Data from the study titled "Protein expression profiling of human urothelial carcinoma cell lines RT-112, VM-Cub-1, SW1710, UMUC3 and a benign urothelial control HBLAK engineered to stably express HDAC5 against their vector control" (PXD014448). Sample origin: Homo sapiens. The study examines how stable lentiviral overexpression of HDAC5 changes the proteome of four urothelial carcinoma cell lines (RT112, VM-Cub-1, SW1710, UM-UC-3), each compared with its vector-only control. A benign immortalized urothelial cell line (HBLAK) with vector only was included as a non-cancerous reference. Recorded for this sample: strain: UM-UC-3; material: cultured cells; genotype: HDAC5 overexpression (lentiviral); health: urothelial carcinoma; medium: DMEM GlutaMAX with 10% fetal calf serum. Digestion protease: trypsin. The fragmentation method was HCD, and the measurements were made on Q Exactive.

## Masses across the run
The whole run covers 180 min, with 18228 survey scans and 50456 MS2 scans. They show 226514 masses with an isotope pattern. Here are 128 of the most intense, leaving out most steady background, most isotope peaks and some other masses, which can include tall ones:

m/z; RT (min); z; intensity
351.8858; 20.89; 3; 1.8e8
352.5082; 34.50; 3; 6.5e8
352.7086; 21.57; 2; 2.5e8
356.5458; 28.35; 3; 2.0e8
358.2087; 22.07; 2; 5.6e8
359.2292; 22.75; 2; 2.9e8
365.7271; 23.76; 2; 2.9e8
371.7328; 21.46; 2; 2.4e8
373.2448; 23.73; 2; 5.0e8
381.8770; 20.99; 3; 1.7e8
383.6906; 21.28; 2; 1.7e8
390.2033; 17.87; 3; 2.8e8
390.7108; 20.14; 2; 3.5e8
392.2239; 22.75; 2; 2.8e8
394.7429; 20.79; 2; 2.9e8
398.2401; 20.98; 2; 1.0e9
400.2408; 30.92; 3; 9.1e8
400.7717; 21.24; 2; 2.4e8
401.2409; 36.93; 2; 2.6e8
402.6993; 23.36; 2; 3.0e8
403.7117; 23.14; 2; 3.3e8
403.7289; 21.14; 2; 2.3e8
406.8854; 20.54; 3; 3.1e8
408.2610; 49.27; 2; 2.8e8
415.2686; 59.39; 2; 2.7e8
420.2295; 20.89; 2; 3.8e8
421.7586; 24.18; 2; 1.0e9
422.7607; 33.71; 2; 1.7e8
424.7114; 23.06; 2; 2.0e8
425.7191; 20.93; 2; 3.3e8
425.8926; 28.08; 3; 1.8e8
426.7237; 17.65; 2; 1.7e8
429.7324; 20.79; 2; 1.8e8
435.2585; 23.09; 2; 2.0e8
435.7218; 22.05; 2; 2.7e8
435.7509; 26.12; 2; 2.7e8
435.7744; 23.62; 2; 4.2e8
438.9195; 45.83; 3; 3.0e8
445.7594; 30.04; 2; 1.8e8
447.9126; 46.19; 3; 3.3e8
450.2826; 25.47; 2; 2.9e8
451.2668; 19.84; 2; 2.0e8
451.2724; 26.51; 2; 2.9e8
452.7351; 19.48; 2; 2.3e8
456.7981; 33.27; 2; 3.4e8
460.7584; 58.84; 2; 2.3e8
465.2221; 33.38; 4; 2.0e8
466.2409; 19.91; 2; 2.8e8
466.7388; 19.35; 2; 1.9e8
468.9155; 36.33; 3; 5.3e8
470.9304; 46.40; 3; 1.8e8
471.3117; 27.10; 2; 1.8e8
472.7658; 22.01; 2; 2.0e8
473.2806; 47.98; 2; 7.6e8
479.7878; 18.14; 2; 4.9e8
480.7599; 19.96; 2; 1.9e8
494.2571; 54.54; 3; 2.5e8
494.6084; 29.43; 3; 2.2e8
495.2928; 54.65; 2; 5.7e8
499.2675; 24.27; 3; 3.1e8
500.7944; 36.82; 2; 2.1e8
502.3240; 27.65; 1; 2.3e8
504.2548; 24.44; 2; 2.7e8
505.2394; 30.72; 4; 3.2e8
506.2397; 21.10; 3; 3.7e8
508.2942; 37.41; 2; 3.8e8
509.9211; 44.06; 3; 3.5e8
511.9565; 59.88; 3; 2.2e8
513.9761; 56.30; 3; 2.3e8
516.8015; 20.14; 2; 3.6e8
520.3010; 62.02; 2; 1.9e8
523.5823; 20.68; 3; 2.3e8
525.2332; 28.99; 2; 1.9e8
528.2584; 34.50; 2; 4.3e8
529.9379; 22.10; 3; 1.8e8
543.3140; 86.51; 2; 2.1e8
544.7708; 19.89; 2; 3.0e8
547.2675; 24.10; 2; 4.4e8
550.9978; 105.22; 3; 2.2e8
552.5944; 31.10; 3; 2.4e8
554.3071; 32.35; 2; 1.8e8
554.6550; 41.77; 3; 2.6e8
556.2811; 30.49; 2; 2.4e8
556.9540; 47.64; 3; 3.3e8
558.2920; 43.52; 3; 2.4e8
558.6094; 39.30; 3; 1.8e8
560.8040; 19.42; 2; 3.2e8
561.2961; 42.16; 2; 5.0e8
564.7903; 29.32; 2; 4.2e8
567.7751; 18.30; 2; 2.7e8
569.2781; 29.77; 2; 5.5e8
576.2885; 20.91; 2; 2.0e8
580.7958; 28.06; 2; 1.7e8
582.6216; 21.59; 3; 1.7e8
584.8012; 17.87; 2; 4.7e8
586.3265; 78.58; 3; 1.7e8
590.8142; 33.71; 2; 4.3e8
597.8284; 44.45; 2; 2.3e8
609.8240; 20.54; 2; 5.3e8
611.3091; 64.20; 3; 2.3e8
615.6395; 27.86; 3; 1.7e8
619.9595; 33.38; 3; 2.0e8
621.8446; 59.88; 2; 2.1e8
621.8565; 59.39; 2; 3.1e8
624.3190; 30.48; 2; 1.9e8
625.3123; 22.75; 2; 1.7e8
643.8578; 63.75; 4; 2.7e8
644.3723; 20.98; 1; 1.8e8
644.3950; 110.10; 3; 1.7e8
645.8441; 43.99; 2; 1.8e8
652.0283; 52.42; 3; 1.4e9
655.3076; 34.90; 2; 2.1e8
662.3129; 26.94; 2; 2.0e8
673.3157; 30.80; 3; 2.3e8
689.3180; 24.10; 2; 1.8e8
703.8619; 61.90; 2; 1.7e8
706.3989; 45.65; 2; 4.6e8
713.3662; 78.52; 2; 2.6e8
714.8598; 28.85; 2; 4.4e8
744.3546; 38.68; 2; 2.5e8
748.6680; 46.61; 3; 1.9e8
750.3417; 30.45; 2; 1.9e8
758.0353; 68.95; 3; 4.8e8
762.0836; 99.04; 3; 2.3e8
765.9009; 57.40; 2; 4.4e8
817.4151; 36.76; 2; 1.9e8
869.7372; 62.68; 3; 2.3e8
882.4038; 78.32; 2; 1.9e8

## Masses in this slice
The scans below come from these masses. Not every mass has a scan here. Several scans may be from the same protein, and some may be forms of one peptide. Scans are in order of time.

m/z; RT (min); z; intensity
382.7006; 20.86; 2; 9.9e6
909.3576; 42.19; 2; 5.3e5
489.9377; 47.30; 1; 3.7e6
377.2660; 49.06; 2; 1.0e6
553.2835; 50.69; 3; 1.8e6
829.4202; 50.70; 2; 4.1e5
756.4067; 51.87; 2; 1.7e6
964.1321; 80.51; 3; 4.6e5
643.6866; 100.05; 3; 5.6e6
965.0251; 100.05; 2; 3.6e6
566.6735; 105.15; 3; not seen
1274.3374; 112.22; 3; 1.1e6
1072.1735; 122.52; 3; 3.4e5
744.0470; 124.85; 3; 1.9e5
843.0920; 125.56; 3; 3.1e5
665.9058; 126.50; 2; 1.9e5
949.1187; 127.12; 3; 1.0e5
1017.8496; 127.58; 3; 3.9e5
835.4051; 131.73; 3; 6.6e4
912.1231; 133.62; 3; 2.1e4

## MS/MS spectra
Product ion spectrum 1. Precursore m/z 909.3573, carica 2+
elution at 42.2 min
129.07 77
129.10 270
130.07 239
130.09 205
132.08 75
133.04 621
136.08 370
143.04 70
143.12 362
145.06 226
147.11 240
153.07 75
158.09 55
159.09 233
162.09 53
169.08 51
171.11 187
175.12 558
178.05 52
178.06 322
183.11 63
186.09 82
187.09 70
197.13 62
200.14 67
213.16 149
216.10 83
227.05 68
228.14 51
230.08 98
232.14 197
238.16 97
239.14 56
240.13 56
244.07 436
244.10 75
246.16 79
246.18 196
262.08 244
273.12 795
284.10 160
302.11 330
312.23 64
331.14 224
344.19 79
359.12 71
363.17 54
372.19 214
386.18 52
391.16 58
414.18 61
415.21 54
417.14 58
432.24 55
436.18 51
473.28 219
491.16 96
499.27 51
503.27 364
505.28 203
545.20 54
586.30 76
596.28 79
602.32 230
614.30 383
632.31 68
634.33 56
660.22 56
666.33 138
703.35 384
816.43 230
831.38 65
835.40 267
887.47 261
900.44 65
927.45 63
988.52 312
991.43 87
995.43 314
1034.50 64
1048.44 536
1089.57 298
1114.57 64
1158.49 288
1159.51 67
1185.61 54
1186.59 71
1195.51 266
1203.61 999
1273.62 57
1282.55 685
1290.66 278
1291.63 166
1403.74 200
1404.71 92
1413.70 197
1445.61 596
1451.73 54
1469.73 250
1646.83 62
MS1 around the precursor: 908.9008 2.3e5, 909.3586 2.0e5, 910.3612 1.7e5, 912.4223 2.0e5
Explained peaks:
y(1) 147.11
y(2) 246.18
y(4) 505.28
y(5) 634.33
y(7) 835.40
y(8) 995.43
y(9) 1158.49
b(2) 302.11
b(3) 417.14
b(5) 660.22
y(1)-H2O 129.10
y(1)-NH3 130.09
b(2)-H2O 284.10
imm. C(cam) 133.04
imm. Y 136.08
imm. W 159.09
Putative peptide: DWDNEYC(+57.02)SNEC(+57.02)VVK
Match confidence: confident
From: TOX high mobility group box family member 4 (TOX4, O94842)

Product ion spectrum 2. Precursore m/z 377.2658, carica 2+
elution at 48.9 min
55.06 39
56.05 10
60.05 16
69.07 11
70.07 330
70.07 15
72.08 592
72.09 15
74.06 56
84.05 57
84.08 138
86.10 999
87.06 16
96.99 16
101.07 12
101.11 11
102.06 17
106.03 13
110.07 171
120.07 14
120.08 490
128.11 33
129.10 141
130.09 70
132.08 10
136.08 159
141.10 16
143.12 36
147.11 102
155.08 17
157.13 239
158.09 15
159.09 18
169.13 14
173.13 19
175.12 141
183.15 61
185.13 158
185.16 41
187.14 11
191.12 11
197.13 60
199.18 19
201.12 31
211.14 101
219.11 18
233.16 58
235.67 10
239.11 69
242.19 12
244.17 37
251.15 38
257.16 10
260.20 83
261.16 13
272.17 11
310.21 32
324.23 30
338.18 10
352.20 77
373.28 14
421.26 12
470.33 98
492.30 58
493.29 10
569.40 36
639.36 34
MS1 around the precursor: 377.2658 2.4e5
Explained peaks:
y(1) 147.11
y(2) 260.20
y(3) 373.28
y(4) 470.33
y(4)^2 235.67
y(5) 569.40
b(2) 185.13
y(1)-H2O 129.10
y(1)-NH3 130.09
y(2)-H2O 242.19
a(2) 157.13
int VP-CO 169.13
int PL-CO 183.15
int VP 197.13
int PL 211.14
int LVP 310.21
int PLL 324.23
imm. P 70.07
imm. V 72.08
imm. K-NH3 84.08
imm. L/I 86.10
imm. K 101.11
Putative peptide: ALVPLLK
Match confidence: confident
From: S-adenosylmethionine decarboxylase proenzyme (AMD1, P17707)

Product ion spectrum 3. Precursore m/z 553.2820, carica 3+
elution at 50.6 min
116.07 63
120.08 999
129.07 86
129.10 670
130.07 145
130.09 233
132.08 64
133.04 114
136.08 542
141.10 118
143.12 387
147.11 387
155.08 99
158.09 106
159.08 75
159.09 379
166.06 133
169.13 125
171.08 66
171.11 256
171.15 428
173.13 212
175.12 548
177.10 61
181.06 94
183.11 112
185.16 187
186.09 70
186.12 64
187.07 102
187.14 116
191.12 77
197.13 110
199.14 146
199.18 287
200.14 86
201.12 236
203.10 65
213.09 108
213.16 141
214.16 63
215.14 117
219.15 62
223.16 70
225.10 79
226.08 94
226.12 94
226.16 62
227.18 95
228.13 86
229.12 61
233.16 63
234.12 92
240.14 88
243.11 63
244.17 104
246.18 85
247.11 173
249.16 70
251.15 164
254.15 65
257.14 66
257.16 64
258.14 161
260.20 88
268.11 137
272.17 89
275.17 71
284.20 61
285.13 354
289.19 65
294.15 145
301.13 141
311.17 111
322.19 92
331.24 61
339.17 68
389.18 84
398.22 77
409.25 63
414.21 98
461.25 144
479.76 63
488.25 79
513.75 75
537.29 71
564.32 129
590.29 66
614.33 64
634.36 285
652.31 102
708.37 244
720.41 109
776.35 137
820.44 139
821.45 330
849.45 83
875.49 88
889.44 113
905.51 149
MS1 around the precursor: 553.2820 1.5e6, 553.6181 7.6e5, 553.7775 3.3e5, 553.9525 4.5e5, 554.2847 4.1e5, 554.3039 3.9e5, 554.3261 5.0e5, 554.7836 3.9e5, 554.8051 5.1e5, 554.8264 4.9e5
Explained peaks:
y(1) 147.11
y(2) 275.17
y(3) 461.25
y(4) 590.29
y(6) 776.35
y(7) 889.44
y(8)^2 513.75
y(11)^2 708.37
b(2) 243.11
y(1)-H2O 129.10
y(1)-NH3 130.09
y(2)-H2O 257.16
y(2)-NH3 258.14
b(2)-H2O 225.10
b(2)-NH3 226.08
b(3)-NH3 339.17
b(5)-H2O 614.33
imm. Y 136.08
imm. W 159.09
Putative peptide: QNILYHLGEEWQK
Match confidence: confident
From: Centromere/kinetochore protein zw10 homolog (ZW10, O43264)

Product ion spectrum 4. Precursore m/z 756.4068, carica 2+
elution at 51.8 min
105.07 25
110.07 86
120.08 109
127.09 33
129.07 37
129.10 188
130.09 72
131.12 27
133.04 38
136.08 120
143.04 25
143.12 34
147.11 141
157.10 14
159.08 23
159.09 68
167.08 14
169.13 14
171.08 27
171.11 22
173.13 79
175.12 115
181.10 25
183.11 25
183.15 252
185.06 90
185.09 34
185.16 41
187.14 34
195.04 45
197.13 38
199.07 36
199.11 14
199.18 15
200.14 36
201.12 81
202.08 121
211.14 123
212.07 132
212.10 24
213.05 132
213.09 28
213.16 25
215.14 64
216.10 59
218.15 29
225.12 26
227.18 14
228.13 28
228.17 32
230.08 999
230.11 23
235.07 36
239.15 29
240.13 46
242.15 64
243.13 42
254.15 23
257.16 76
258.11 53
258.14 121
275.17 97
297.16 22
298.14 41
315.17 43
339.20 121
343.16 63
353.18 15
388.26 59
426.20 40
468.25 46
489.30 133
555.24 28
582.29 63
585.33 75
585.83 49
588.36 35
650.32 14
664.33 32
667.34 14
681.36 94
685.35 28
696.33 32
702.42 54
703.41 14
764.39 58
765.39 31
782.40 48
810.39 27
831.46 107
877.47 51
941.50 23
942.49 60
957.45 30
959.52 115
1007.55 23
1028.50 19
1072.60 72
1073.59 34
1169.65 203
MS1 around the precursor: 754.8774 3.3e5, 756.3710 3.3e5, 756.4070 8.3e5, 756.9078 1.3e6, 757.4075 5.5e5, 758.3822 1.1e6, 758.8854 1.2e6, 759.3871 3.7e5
Explained peaks:
y(1) 147.11
y(2) 275.17
y(3) 388.26
y(4) 489.30
y(6) 702.42
y(7) 831.46
y(8) 959.52
y(9) 1072.60
y(10) 1169.65
y(10)^2 585.33
b(2) 230.08
b(3) 343.16
b(6) 681.36
y(1)-H2O 129.10
y(1)-NH3 130.09
y(2)-H2O 257.16
y(2)-NH3 258.14
y(8)-H2O 941.50
y(8)-NH3 942.49
b(2)-H2O 212.07
b(2)-NH3 213.05
b(6)-NH3 664.33
a(2) 202.08
a(3) 315.17
int VT-CO 173.13
int VT-H2O 183.11
int LP-CO 183.15
int TI-CO 187.14
int TI-H2O 197.13
int NL-CO 200.14
int VT 201.12
int LP 211.14
int TI 215.14
int NL 228.13
int QE-CO 230.11
int LQ 242.15
int QE 258.11
int PLQ 339.20
int PLQEN 582.29
Putative peptide: DNLPLQENVTIQK
Match confidence: confident
From: Kinesin-like protein KIF2C (KIF2C, Q99661)

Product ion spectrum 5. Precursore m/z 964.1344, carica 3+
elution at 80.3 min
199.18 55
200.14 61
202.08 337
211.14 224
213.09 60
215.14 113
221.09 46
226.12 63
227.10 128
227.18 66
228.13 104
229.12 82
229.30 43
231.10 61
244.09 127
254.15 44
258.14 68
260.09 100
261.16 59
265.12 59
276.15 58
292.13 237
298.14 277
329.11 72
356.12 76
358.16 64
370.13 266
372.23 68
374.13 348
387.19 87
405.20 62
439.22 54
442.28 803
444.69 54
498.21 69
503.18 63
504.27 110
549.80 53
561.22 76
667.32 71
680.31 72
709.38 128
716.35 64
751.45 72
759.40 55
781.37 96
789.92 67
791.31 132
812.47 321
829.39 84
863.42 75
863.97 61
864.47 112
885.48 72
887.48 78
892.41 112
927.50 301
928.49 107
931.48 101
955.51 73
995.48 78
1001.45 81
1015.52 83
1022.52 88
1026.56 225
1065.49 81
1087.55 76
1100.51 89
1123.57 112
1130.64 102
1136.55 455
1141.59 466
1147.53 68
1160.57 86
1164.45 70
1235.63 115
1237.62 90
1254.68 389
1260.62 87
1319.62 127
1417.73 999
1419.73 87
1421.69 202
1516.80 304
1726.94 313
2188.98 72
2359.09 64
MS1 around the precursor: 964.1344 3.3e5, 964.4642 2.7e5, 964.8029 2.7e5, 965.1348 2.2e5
Explained peaks:
y(4) 442.28
y(8) 812.47
y(9) 927.50
y(10) 1026.56
y(11) 1141.59
y(12) 1254.68
y(13) 1417.73
y(13)^2 709.38
y(14) 1516.80
y(16) 1726.94
y(16)^2 863.97
y(22)^2 1123.57
b(2) 202.08
b(4) 374.13
b(13) 1164.45
b(4)-H2O 356.12
int PL 211.14
int DP 213.09
int LD 229.12
int SGD 260.09
y(16)^2 isotope 864.47
Putative peptide: (+57.02)-GSGDPSSSSSSGNPLVYLDVDANGKPLGR
Match confidence: unlikely
From: Peptidyl-prolyl cis-trans isomerase F, mitochondrial (PPIF, P30405), if the peptide is right

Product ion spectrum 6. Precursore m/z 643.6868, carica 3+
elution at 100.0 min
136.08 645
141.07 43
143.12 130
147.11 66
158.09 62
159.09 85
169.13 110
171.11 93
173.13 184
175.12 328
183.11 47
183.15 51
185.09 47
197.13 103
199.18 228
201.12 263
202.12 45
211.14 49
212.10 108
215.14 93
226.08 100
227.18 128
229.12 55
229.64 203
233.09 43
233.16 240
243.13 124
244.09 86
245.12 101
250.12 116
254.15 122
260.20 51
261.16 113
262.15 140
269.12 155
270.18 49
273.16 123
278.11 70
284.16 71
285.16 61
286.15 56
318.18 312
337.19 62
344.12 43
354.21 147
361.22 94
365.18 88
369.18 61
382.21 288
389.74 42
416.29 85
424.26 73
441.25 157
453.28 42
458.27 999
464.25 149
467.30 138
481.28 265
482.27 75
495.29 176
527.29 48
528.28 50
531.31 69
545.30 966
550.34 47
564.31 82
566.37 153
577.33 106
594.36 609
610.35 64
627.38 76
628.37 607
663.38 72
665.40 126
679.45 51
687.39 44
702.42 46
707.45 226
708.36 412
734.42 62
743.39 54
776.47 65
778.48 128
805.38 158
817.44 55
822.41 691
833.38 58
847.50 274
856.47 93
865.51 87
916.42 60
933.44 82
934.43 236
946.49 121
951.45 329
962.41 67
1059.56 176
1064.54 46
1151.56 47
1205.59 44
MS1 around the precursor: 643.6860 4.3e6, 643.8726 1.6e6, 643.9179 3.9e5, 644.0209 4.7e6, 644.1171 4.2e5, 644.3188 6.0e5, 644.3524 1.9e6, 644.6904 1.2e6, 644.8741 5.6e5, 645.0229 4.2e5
Explained peaks:
y(1) 175.12
y(2) 262.15
y(3) 361.22
y(4) 458.27
y(4)^2 229.64
y(5) 545.30
y(5)^2 273.16
y(6) 708.36
y(7) 822.41
y(8) 951.45
y(9) 1064.54
y(10) 1151.56
b(2) 211.14
b(4) 382.21
b(5) 495.29
b(6) 594.36
b(7) 707.45
b(8) 778.48
b(9) 865.51
y(1)-NH3 158.09
y(2)-NH3 245.12
y(4)-NH3 441.25
y(5)-H2O 527.29
y(5)-NH3 528.28
y(7)-NH3 805.38
y(8)-H2O 933.44
y(8)-NH3 934.43
b(4)-NH3 365.18
b(6)-NH3 577.33
b(9)-H2O 847.50
a(2) 183.15
a(4) 354.21
a(5) 467.30
a(6) 566.37
a(7) 679.45
int GL-CO 143.12
int PV-CO 169.13
int GL 171.11
int SL-CO 173.13
int SL-H2O 183.11
int SP 185.09
int PV 197.13
int SL 201.12
int PN 212.10
int LE-CO 215.14
int EN-H2O 226.08
int LE 243.13
int EN 244.09
int NY-CO 250.12
int PNG 269.12
int GLV 270.18
int NY 278.11
int SPV 284.16
int NGL 285.16
int PNGLV 481.28
imm. Y 136.08
Putative peptide: LPNGLVIASLENYSPVSR
Match confidence: confident
From: Cytochrome b-c1 complex subunit 2, mitochondrial (UQCRC2, P22695)

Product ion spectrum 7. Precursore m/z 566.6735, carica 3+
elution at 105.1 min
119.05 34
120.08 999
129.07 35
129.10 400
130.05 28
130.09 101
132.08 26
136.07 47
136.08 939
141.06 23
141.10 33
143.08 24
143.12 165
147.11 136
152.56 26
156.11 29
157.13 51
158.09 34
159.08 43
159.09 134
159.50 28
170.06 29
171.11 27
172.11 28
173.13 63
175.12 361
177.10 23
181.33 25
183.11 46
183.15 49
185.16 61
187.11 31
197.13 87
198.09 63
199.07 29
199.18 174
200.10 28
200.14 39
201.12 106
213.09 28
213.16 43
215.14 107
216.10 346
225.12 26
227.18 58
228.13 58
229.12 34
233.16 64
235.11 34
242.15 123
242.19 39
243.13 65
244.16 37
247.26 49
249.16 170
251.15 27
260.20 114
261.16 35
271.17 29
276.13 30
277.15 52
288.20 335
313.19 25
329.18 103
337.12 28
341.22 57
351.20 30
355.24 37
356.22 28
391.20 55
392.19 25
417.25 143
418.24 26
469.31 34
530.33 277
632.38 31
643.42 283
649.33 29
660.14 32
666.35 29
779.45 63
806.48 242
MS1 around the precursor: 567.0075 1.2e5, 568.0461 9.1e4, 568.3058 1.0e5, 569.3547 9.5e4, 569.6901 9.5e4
Explained peaks:
y(1) 175.12
y(2) 288.20
y(3) 417.25
y(4) 530.33
y(5) 643.42
y(6) 806.48
b(2) 242.19
b(3) 356.22
b(4) 469.31
b(5) 632.38
b(6) 779.45
y(1)-NH3 158.09
y(2)-NH3 271.17
int LI-CO 199.18
int NL-CO 200.14
int IE-CO 215.14
int IE-H2O 225.12
int LI 227.18
int NL 228.13
int FL-CO 233.16
int IE 243.13
int LY-CO 249.16
int FL 261.16
int LY 277.15
int NLY 391.20
imm. F 120.08
imm. Y 136.08
Putative peptide: LKNLYFLYLIELR
Match confidence: confident
From: ERO1-like protein alpha (ERO1A, Q96HE7) (or a close relative)

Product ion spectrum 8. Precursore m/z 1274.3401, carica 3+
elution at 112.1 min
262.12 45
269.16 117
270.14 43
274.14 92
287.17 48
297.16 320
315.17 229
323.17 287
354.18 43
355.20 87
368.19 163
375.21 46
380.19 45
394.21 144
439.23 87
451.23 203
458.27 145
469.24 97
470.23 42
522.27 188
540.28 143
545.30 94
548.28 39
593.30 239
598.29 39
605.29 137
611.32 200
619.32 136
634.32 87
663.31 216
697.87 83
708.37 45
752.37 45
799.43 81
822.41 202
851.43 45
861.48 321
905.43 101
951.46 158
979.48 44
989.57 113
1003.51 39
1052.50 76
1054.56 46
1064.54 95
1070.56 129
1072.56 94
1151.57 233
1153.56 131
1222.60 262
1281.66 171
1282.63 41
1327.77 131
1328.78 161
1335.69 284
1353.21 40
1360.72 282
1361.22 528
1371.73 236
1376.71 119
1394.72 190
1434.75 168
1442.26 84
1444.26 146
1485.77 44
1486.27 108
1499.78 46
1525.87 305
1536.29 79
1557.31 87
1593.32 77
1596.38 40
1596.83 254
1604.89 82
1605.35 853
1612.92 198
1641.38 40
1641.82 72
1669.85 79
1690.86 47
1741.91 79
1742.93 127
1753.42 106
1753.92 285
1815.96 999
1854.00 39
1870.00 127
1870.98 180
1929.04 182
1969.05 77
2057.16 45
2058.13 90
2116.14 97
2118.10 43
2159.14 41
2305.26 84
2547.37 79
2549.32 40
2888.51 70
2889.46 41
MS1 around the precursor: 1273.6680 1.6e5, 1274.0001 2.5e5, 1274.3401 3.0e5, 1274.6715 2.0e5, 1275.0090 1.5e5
Explained peaks:
y(4) 458.27
y(5) 545.30
y(7) 822.41
y(8) 951.46
y(9) 1064.54
y(10) 1151.57
y(11) 1222.60
y(12) 1335.69
y(13) 1434.75
y(15) 1604.89
y(17) 1815.96
y(18) 1929.04
y(19) 2057.16
y(21) 2305.26
y(23) 2547.37
y(26)^2 1444.26
y(29)^2 1605.35
y(33)^2 1753.42
b(4) 315.17
b(7) 540.28
b(8) 611.32
b(9) 708.37
b(30)^2 1499.78
y(29)-NH3^2 1596.83
b(4)-H2O 297.16
b(5)-H2O 394.21
b(7)-H2O 522.27
b(8)-H2O 593.30
a(4) 287.17
int PPQ 323.17
int QPQ 354.18
int PQPQ 451.23
int PPQPQ 548.28
int PPQPQD 663.31
y(33)^2 isotope 1753.92
Putative peptide: ATAAPAGAPPQPQDLEFTKLPNGLVIASLENYSPVSR with an M+1 precursor
Match confidence: probable
From: Cytochrome b-c1 complex subunit 2, mitochondrial (UQCRC2, P22695)

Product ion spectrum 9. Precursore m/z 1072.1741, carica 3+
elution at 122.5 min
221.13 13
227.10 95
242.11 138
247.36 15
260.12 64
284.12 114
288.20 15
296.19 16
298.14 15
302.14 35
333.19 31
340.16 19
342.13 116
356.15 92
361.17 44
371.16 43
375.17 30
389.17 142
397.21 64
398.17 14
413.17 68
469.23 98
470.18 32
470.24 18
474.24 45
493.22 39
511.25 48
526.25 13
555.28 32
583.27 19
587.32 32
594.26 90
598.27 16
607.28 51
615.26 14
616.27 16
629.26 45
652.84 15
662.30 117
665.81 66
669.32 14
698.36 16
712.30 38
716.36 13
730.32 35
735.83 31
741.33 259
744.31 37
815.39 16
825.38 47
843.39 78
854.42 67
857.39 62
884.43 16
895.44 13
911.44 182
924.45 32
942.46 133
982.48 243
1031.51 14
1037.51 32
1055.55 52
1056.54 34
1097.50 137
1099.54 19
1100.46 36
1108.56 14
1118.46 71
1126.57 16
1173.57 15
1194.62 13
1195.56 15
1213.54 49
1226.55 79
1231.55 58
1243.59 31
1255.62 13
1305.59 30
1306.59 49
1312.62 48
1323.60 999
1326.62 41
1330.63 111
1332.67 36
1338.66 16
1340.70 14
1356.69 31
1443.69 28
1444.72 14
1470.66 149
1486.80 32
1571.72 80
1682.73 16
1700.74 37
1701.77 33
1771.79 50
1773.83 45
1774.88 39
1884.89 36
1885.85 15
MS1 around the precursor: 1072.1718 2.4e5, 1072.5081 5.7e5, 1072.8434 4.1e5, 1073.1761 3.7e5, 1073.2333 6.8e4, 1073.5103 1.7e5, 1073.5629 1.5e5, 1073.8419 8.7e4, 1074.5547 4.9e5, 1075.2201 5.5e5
Explained peaks:
y(3) 333.19
y(4) 493.22
y(5) 594.26
y(6) 741.33
y(7) 854.42
y(8) 911.44
y(9) 982.48
y(10) 1097.50
y(11) 1226.55
y(12) 1323.60
y(12)^2 662.30
y(13) 1470.66
y(13)^2 735.83
y(14) 1571.72
y(15) 1700.74
y(16) 1771.79
y(17) 1884.89
y(20)^2 1099.54
b(3) 260.12
b(4) 389.17
b(6) 615.26
b(7) 744.31
b(8) 857.39
b(10) 1118.46
b(11) 1231.55
b(12) 1330.63
b(13) 1443.69
y(12)-H2O 1305.59
y(12)-NH3 1306.59
y(15)-H2O 1682.73
b(3)-H2O 242.11
b(4)-H2O 371.16
b(10)-H2O 1100.46
b(11)-H2O 1213.54
b(12)-H2O 1312.62
a(4) 361.17
int EP 227.10
int TAE-H2O 284.12
int AEP 298.14
int TAE 302.14
int PED 342.13
int EPE 356.15
int IC(+57.02)T 375.17
int PEDA 413.17
int PEEI 469.23
int PEDAG 470.18
int C(+57.02)TLV 474.24
int PEDAGI 583.27
int PEEIC(+57.02) 629.26
Putative peptide: STAEPEEIC(+57.02)TLVIAETFPEDAGIFTC(+57.02)SAR
Match confidence: confident
From: Palladin (PALLD, Q8WX93)

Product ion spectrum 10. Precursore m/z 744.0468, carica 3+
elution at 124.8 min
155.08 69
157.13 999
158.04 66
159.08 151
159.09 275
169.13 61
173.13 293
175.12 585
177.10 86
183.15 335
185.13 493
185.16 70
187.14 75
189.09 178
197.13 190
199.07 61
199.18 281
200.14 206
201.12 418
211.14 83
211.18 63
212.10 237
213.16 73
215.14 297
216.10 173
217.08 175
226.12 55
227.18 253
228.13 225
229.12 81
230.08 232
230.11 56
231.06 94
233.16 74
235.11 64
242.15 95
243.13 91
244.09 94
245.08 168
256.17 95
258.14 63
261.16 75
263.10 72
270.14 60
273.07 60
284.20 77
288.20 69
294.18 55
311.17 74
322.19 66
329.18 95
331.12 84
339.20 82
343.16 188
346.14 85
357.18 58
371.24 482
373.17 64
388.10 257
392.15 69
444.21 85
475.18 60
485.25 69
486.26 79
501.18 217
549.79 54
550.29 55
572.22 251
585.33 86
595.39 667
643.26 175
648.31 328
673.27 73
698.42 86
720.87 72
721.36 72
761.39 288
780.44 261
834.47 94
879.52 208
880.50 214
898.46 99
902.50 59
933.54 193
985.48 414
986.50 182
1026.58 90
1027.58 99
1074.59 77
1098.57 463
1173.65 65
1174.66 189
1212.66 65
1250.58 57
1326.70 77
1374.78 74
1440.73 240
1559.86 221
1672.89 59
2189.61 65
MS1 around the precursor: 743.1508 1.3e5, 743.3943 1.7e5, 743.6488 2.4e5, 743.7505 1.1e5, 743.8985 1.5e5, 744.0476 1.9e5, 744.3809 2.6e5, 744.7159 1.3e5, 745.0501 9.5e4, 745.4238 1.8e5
Explained peaks:
y(1) 175.12
y(2) 322.19
y(3) 485.25
y(4) 648.31
y(5) 761.39
y(6) 898.46
y(7) 985.48
y(8) 1098.57
y(8)^2 549.79
y(11) 1440.73
y(11)^2 720.87
b(2) 185.13
a(2) 157.13
int LDN 343.16
int EDF 392.15
int TLDN 444.21
y(8)^2 isotope 550.29
Putative peptide: ALEDFTLDNILSHIYYFR
Match confidence: confident
From: DNA repair protein RAD51 homolog 3 (RAD51C, O43502)
Apparently also in the isolation window: ATTAALLLEAQAATGFLVDPVR, charge 3, m/z 743.42; its peaks: y(3) 371.24, y(4) 486.26, y(5) 585.33, y(6) 698.42, y(8) 902.50, y(10) 1074.59

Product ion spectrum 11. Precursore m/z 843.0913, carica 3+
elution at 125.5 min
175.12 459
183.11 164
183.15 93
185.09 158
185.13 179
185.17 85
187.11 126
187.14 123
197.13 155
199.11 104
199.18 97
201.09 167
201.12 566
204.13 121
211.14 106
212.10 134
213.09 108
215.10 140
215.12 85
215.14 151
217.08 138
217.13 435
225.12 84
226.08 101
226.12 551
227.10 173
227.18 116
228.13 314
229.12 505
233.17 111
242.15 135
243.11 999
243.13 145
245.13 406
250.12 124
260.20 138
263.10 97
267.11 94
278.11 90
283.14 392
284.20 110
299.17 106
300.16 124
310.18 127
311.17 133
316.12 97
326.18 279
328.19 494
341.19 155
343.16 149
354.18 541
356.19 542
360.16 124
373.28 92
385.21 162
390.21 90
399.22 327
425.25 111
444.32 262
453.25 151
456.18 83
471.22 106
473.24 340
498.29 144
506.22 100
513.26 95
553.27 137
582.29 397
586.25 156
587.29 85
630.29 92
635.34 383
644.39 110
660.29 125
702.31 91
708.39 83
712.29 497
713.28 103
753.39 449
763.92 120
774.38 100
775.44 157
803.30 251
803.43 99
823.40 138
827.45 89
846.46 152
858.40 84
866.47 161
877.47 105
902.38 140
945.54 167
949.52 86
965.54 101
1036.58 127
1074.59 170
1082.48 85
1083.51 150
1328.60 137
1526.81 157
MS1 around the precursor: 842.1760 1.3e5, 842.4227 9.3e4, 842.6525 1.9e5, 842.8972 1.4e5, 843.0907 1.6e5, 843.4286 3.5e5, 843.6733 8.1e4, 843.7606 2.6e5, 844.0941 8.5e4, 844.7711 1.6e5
Explained peaks:
y(2) 260.20
y(3) 373.28
y(3)^2 187.14
y(4) 444.32
y(6) 644.39
y(7) 775.44
y(8) 846.46
y(9) 945.54
y(10) 1074.59
y(16) 1526.81
y(16)^2 763.92
b(2) 243.11
b(3) 356.19
b(4) 471.22
b(5) 586.25
b(7) 803.30
b(8) 902.38
b(2)-NH3 226.08
a(2) 215.12
int PGA 226.12
int GAV 228.13
int PGAG 283.14
int AGAV 299.17
int AID 300.16
int VEV-H2O 310.18
int VEV 328.19
int PGAGA 354.18
int AEAL 385.21
int AVEV 399.22
int PGAGAV 453.25
Putative peptide: (+57.02)-NAIDDGC(+57.02)VVPGAGAVEVAMAEALIK
Match confidence: likely
From: T-complex protein 1 subunit zeta (CCT6A, P40227), if the peptide is right

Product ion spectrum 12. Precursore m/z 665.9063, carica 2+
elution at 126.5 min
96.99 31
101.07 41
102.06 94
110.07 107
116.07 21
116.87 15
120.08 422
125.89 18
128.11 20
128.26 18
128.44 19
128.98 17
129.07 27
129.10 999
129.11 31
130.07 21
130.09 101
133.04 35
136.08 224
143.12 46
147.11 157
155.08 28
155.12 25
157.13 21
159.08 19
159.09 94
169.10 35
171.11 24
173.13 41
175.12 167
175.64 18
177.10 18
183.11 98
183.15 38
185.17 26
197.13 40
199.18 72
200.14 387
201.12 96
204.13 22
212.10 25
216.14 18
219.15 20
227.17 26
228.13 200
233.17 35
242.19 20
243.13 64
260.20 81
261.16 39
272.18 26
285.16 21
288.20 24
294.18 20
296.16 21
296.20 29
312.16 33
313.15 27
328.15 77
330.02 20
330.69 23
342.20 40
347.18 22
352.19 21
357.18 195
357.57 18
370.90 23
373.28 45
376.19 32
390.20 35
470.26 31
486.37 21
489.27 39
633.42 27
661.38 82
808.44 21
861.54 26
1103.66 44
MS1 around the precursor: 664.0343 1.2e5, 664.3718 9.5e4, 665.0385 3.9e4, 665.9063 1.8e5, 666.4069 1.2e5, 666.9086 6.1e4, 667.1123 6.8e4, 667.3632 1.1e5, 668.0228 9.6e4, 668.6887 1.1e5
Explained peaks:
y(1) 147.11
y(2) 260.20
y(3) 373.28
y(4) 486.37
y(5) 633.42
y(7) 861.54
y(9) 1103.66
b(2) 228.13
b(3) 357.18
b(4) 470.26
y(1)-NH3 130.09
y(2)-H2O 242.19
a(1) 129.10
a(2) 200.14
int LL-CO 199.18
int LL 227.17
int FL-CO 233.17
int EL 243.13
int FL 261.16
int ELV 342.20
int VEF 376.19
int EFL 390.20
int LVEF 489.27
imm. E 102.06
imm. F 120.08
Putative peptide: (+57.02)-VAELVEFLLLK
Match confidence: likely
From: Melanoma-associated antigen C2 (MAGEC2, Q9UBF1), if the peptide is right

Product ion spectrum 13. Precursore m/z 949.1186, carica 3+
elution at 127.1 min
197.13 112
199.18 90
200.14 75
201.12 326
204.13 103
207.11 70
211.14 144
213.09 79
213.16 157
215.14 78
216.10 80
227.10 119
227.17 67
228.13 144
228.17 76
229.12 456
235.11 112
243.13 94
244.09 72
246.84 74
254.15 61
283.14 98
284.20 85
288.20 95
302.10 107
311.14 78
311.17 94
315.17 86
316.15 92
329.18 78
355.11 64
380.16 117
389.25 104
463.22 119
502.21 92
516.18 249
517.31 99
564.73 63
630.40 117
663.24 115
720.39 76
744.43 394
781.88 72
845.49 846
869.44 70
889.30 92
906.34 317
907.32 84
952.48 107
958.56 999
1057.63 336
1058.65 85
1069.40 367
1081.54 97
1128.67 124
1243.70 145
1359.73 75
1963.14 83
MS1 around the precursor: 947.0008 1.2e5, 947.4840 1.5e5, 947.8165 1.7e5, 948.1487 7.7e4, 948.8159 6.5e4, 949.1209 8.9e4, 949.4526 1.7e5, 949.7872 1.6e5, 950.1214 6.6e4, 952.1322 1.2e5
Explained peaks:
y(2) 288.20
y(3) 389.25
y(4) 517.31
y(5) 630.40
y(6) 744.43
y(7) 845.49
y(8) 958.56
y(9) 1057.63
y(10) 1128.67
y(11) 1243.70
b(2) 244.09
b(7) 906.34
b(8) 1069.40
b(7)-NH3 889.30
a(2) 216.10
int LT-H2O 197.13
int NL-CO 200.14
int SL 201.12
int FS-CO 207.11
int DP 213.09
int VL 213.16
int LT 215.14
int PE 227.10
int NL 228.13
int LD 229.12
int FS 235.11
int AVL 284.20
int DAD 302.10
int FY 311.14
int LTN-H2O 311.17
int SLD 316.15
int LTN 329.18
int FSLD 463.22
int PEC(+57.02)E 516.18
int PEC(+57.02)EF 663.24
Putative peptide: QDPEC(+57.02)EFYFSLDADAVLTNLQTLR
Match confidence: confident
From: Multifunctional procollagen lysine hydroxylase and glycosyltransferase LH3 (PLOD3, O60568)

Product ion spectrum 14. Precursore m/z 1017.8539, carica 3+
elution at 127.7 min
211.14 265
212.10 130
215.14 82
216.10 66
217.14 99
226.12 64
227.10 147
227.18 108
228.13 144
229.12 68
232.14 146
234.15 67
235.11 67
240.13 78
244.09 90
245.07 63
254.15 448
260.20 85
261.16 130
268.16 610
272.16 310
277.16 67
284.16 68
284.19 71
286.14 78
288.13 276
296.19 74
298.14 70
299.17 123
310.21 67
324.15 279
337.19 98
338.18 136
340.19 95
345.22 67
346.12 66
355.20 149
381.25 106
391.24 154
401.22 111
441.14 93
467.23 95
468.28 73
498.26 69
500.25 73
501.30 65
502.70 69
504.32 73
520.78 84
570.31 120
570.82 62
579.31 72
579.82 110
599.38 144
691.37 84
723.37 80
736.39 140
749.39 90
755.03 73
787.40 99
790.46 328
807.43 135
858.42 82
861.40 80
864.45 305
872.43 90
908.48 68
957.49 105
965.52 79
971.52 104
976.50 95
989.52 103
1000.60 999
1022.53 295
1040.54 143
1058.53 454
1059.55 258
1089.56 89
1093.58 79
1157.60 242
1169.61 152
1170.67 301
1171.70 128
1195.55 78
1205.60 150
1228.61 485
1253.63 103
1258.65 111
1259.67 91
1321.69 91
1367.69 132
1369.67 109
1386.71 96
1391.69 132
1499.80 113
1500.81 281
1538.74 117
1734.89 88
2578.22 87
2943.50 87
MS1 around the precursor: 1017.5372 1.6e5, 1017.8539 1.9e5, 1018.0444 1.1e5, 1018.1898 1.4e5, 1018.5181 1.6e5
Explained peaks:
y(2) 260.20
y(5) 599.38
y(8) 957.49
y(9) 1058.53
y(10)^2 579.31
y(11) 1258.65
y(12) 1386.71
y(13) 1499.80
y(18)^2 1040.54
b(7) 787.40
b(8) 858.42
b(9) 971.52
b(11) 1157.60
b(13) 1391.69
y(10)-H2O^2 570.31
y(12)-NH3 1369.67
a(2) 217.14
y(10)^2 isotope 579.82
y(13) isotope 1500.81
Putative peptide: FPTNVDLAISVAYC(+57.02)LQTVTEDNPELLK with an M+1 precursor
Match confidence: confident
From: HEAT repeat-containing protein 3 (HEATR3, Q7Z4Q2)

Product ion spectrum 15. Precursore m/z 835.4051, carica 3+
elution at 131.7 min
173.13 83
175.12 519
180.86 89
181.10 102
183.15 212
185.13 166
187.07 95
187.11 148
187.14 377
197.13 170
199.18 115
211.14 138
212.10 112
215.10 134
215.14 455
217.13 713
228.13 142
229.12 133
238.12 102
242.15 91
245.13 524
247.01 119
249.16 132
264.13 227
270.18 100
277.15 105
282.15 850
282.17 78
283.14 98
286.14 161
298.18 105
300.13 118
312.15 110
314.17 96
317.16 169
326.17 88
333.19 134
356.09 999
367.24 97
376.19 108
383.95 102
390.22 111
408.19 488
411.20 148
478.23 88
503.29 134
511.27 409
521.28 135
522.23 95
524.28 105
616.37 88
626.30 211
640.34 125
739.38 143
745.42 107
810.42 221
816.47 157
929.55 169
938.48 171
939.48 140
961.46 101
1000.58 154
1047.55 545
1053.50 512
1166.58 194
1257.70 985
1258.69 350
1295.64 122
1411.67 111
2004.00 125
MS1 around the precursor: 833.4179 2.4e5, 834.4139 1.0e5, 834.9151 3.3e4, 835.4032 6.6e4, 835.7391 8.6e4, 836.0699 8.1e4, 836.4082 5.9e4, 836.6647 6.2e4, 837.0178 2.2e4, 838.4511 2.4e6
Explained peaks:
y(2) 333.19
y(3) 390.22
y(4) 503.29
y(5) 616.37
y(6) 745.42
y(7) 816.47
y(8) 929.55
y(9) 1000.58
b(2) 215.10
b(3) 286.14
a(2) 187.11
Putative peptide: DVAWLGEC(+57.02)DQGC(+57.02)LALAELLGWK
Match confidence: probable
From: NAD-dependent protein deacetylase sirtuin-2 (SIRT2, Q8IXJ6)

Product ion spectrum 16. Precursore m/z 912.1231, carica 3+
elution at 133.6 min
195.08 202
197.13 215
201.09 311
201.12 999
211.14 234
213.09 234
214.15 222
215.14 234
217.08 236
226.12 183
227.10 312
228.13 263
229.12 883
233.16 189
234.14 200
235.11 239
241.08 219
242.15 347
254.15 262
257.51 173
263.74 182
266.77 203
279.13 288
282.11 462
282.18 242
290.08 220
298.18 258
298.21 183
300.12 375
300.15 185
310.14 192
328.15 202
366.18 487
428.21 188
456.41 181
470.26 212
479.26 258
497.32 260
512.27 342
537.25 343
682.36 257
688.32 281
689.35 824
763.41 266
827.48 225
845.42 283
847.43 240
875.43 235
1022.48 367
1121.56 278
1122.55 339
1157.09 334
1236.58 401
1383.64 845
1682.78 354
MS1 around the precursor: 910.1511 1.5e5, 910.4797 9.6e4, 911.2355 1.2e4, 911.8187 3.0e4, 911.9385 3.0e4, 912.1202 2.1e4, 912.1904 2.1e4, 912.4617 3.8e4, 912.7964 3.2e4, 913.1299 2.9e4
Explained peaks:
y(6) 689.35
y(8) 875.43
y(9) 1022.48
y(10) 1121.56
y(11) 1236.58
y(12) 1383.64
y(15) 1682.78
b(2) 213.09
b(3) 300.12
b(5) 512.27
b(7) 682.36
b(2)-H2O 195.08
b(3)-H2O 282.11
int VAG 228.13
int PSL 298.18
int ALD 300.15
Putative peptide: DPSLVVAGEALDALFDVFADGKEAER
Match confidence: probable
From: HEAT repeat-containing protein 3 (HEATR3, Q7Z4Q2)

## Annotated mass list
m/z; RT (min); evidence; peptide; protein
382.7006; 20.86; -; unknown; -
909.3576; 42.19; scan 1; DWDNEYC(+57.02)SNEC(+57.02)VVK; TOX4
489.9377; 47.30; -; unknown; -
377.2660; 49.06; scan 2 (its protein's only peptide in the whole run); ALVPLLK; AMD1 (rests on one peptide)
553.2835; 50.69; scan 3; QNILYHLGEEWQK; ZW10
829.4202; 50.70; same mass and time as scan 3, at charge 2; QNILYHLGEEWQK; ZW10
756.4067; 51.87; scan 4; DNLPLQENVTIQK; KIF2C
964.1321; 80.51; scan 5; (+57.02)-GSGDPSSSSSSGNPLVYLDVDANGKPLGR (only a guess); PPIF, if the peptide is right
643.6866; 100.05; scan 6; LPNGLVIASLENYSPVSR; UQCRC2
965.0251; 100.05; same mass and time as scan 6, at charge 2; LPNGLVIASLENYSPVSR; UQCRC2
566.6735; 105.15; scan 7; LKNLYFLYLIELR; ERO1A (or a close relative)
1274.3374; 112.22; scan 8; ATAAPAGAPPQPQDLEFTKLPNGLVIASLENYSPVSR with an M+1 precursor; UQCRC2
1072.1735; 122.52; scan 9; STAEPEEIC(+57.02)TLVIAETFPEDAGIFTC(+57.02)SAR; PALLD
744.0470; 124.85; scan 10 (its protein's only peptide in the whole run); ALEDFTLDNILSHIYYFR; RAD51C (rests on one peptide)
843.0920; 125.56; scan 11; (+57.02)-NAIDDGC(+57.02)VVPGAGAVEVAMAEALIK (uncertain); CCT6A, if the peptide is right
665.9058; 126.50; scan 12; (+57.02)-VAELVEFLLLK (uncertain); MAGEC2, if the peptide is right
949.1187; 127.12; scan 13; QDPEC(+57.02)EFYFSLDADAVLTNLQTLR; PLOD3
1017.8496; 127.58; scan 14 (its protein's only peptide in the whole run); FPTNVDLAISVAYC(+57.02)LQTVTEDNPELLK with an M+1 precursor; HEATR3 (rests on one peptide)
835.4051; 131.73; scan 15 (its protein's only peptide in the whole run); DVAWLGEC(+57.02)DQGC(+57.02)LALAELLGWK; SIRT2 (rests on one peptide)
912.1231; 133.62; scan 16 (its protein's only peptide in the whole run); DPSLVVAGEALDALFDVFADGKEAER; HEATR3 (rests on one peptide)

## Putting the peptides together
- Scans 6 and 8: 2 peptides of Cytochrome b-c1 complex subunit 2, mitochondrial (UQCRC2, P22695). These scans cover residues 24-60 of its 453 residues.
- Scans 14 and 16: 2 peptides of HEAT repeat-containing protein 3 (HEATR3, Q7Z4Q2). These scans cover residues 197-223 and 594-619 of its 680 residues.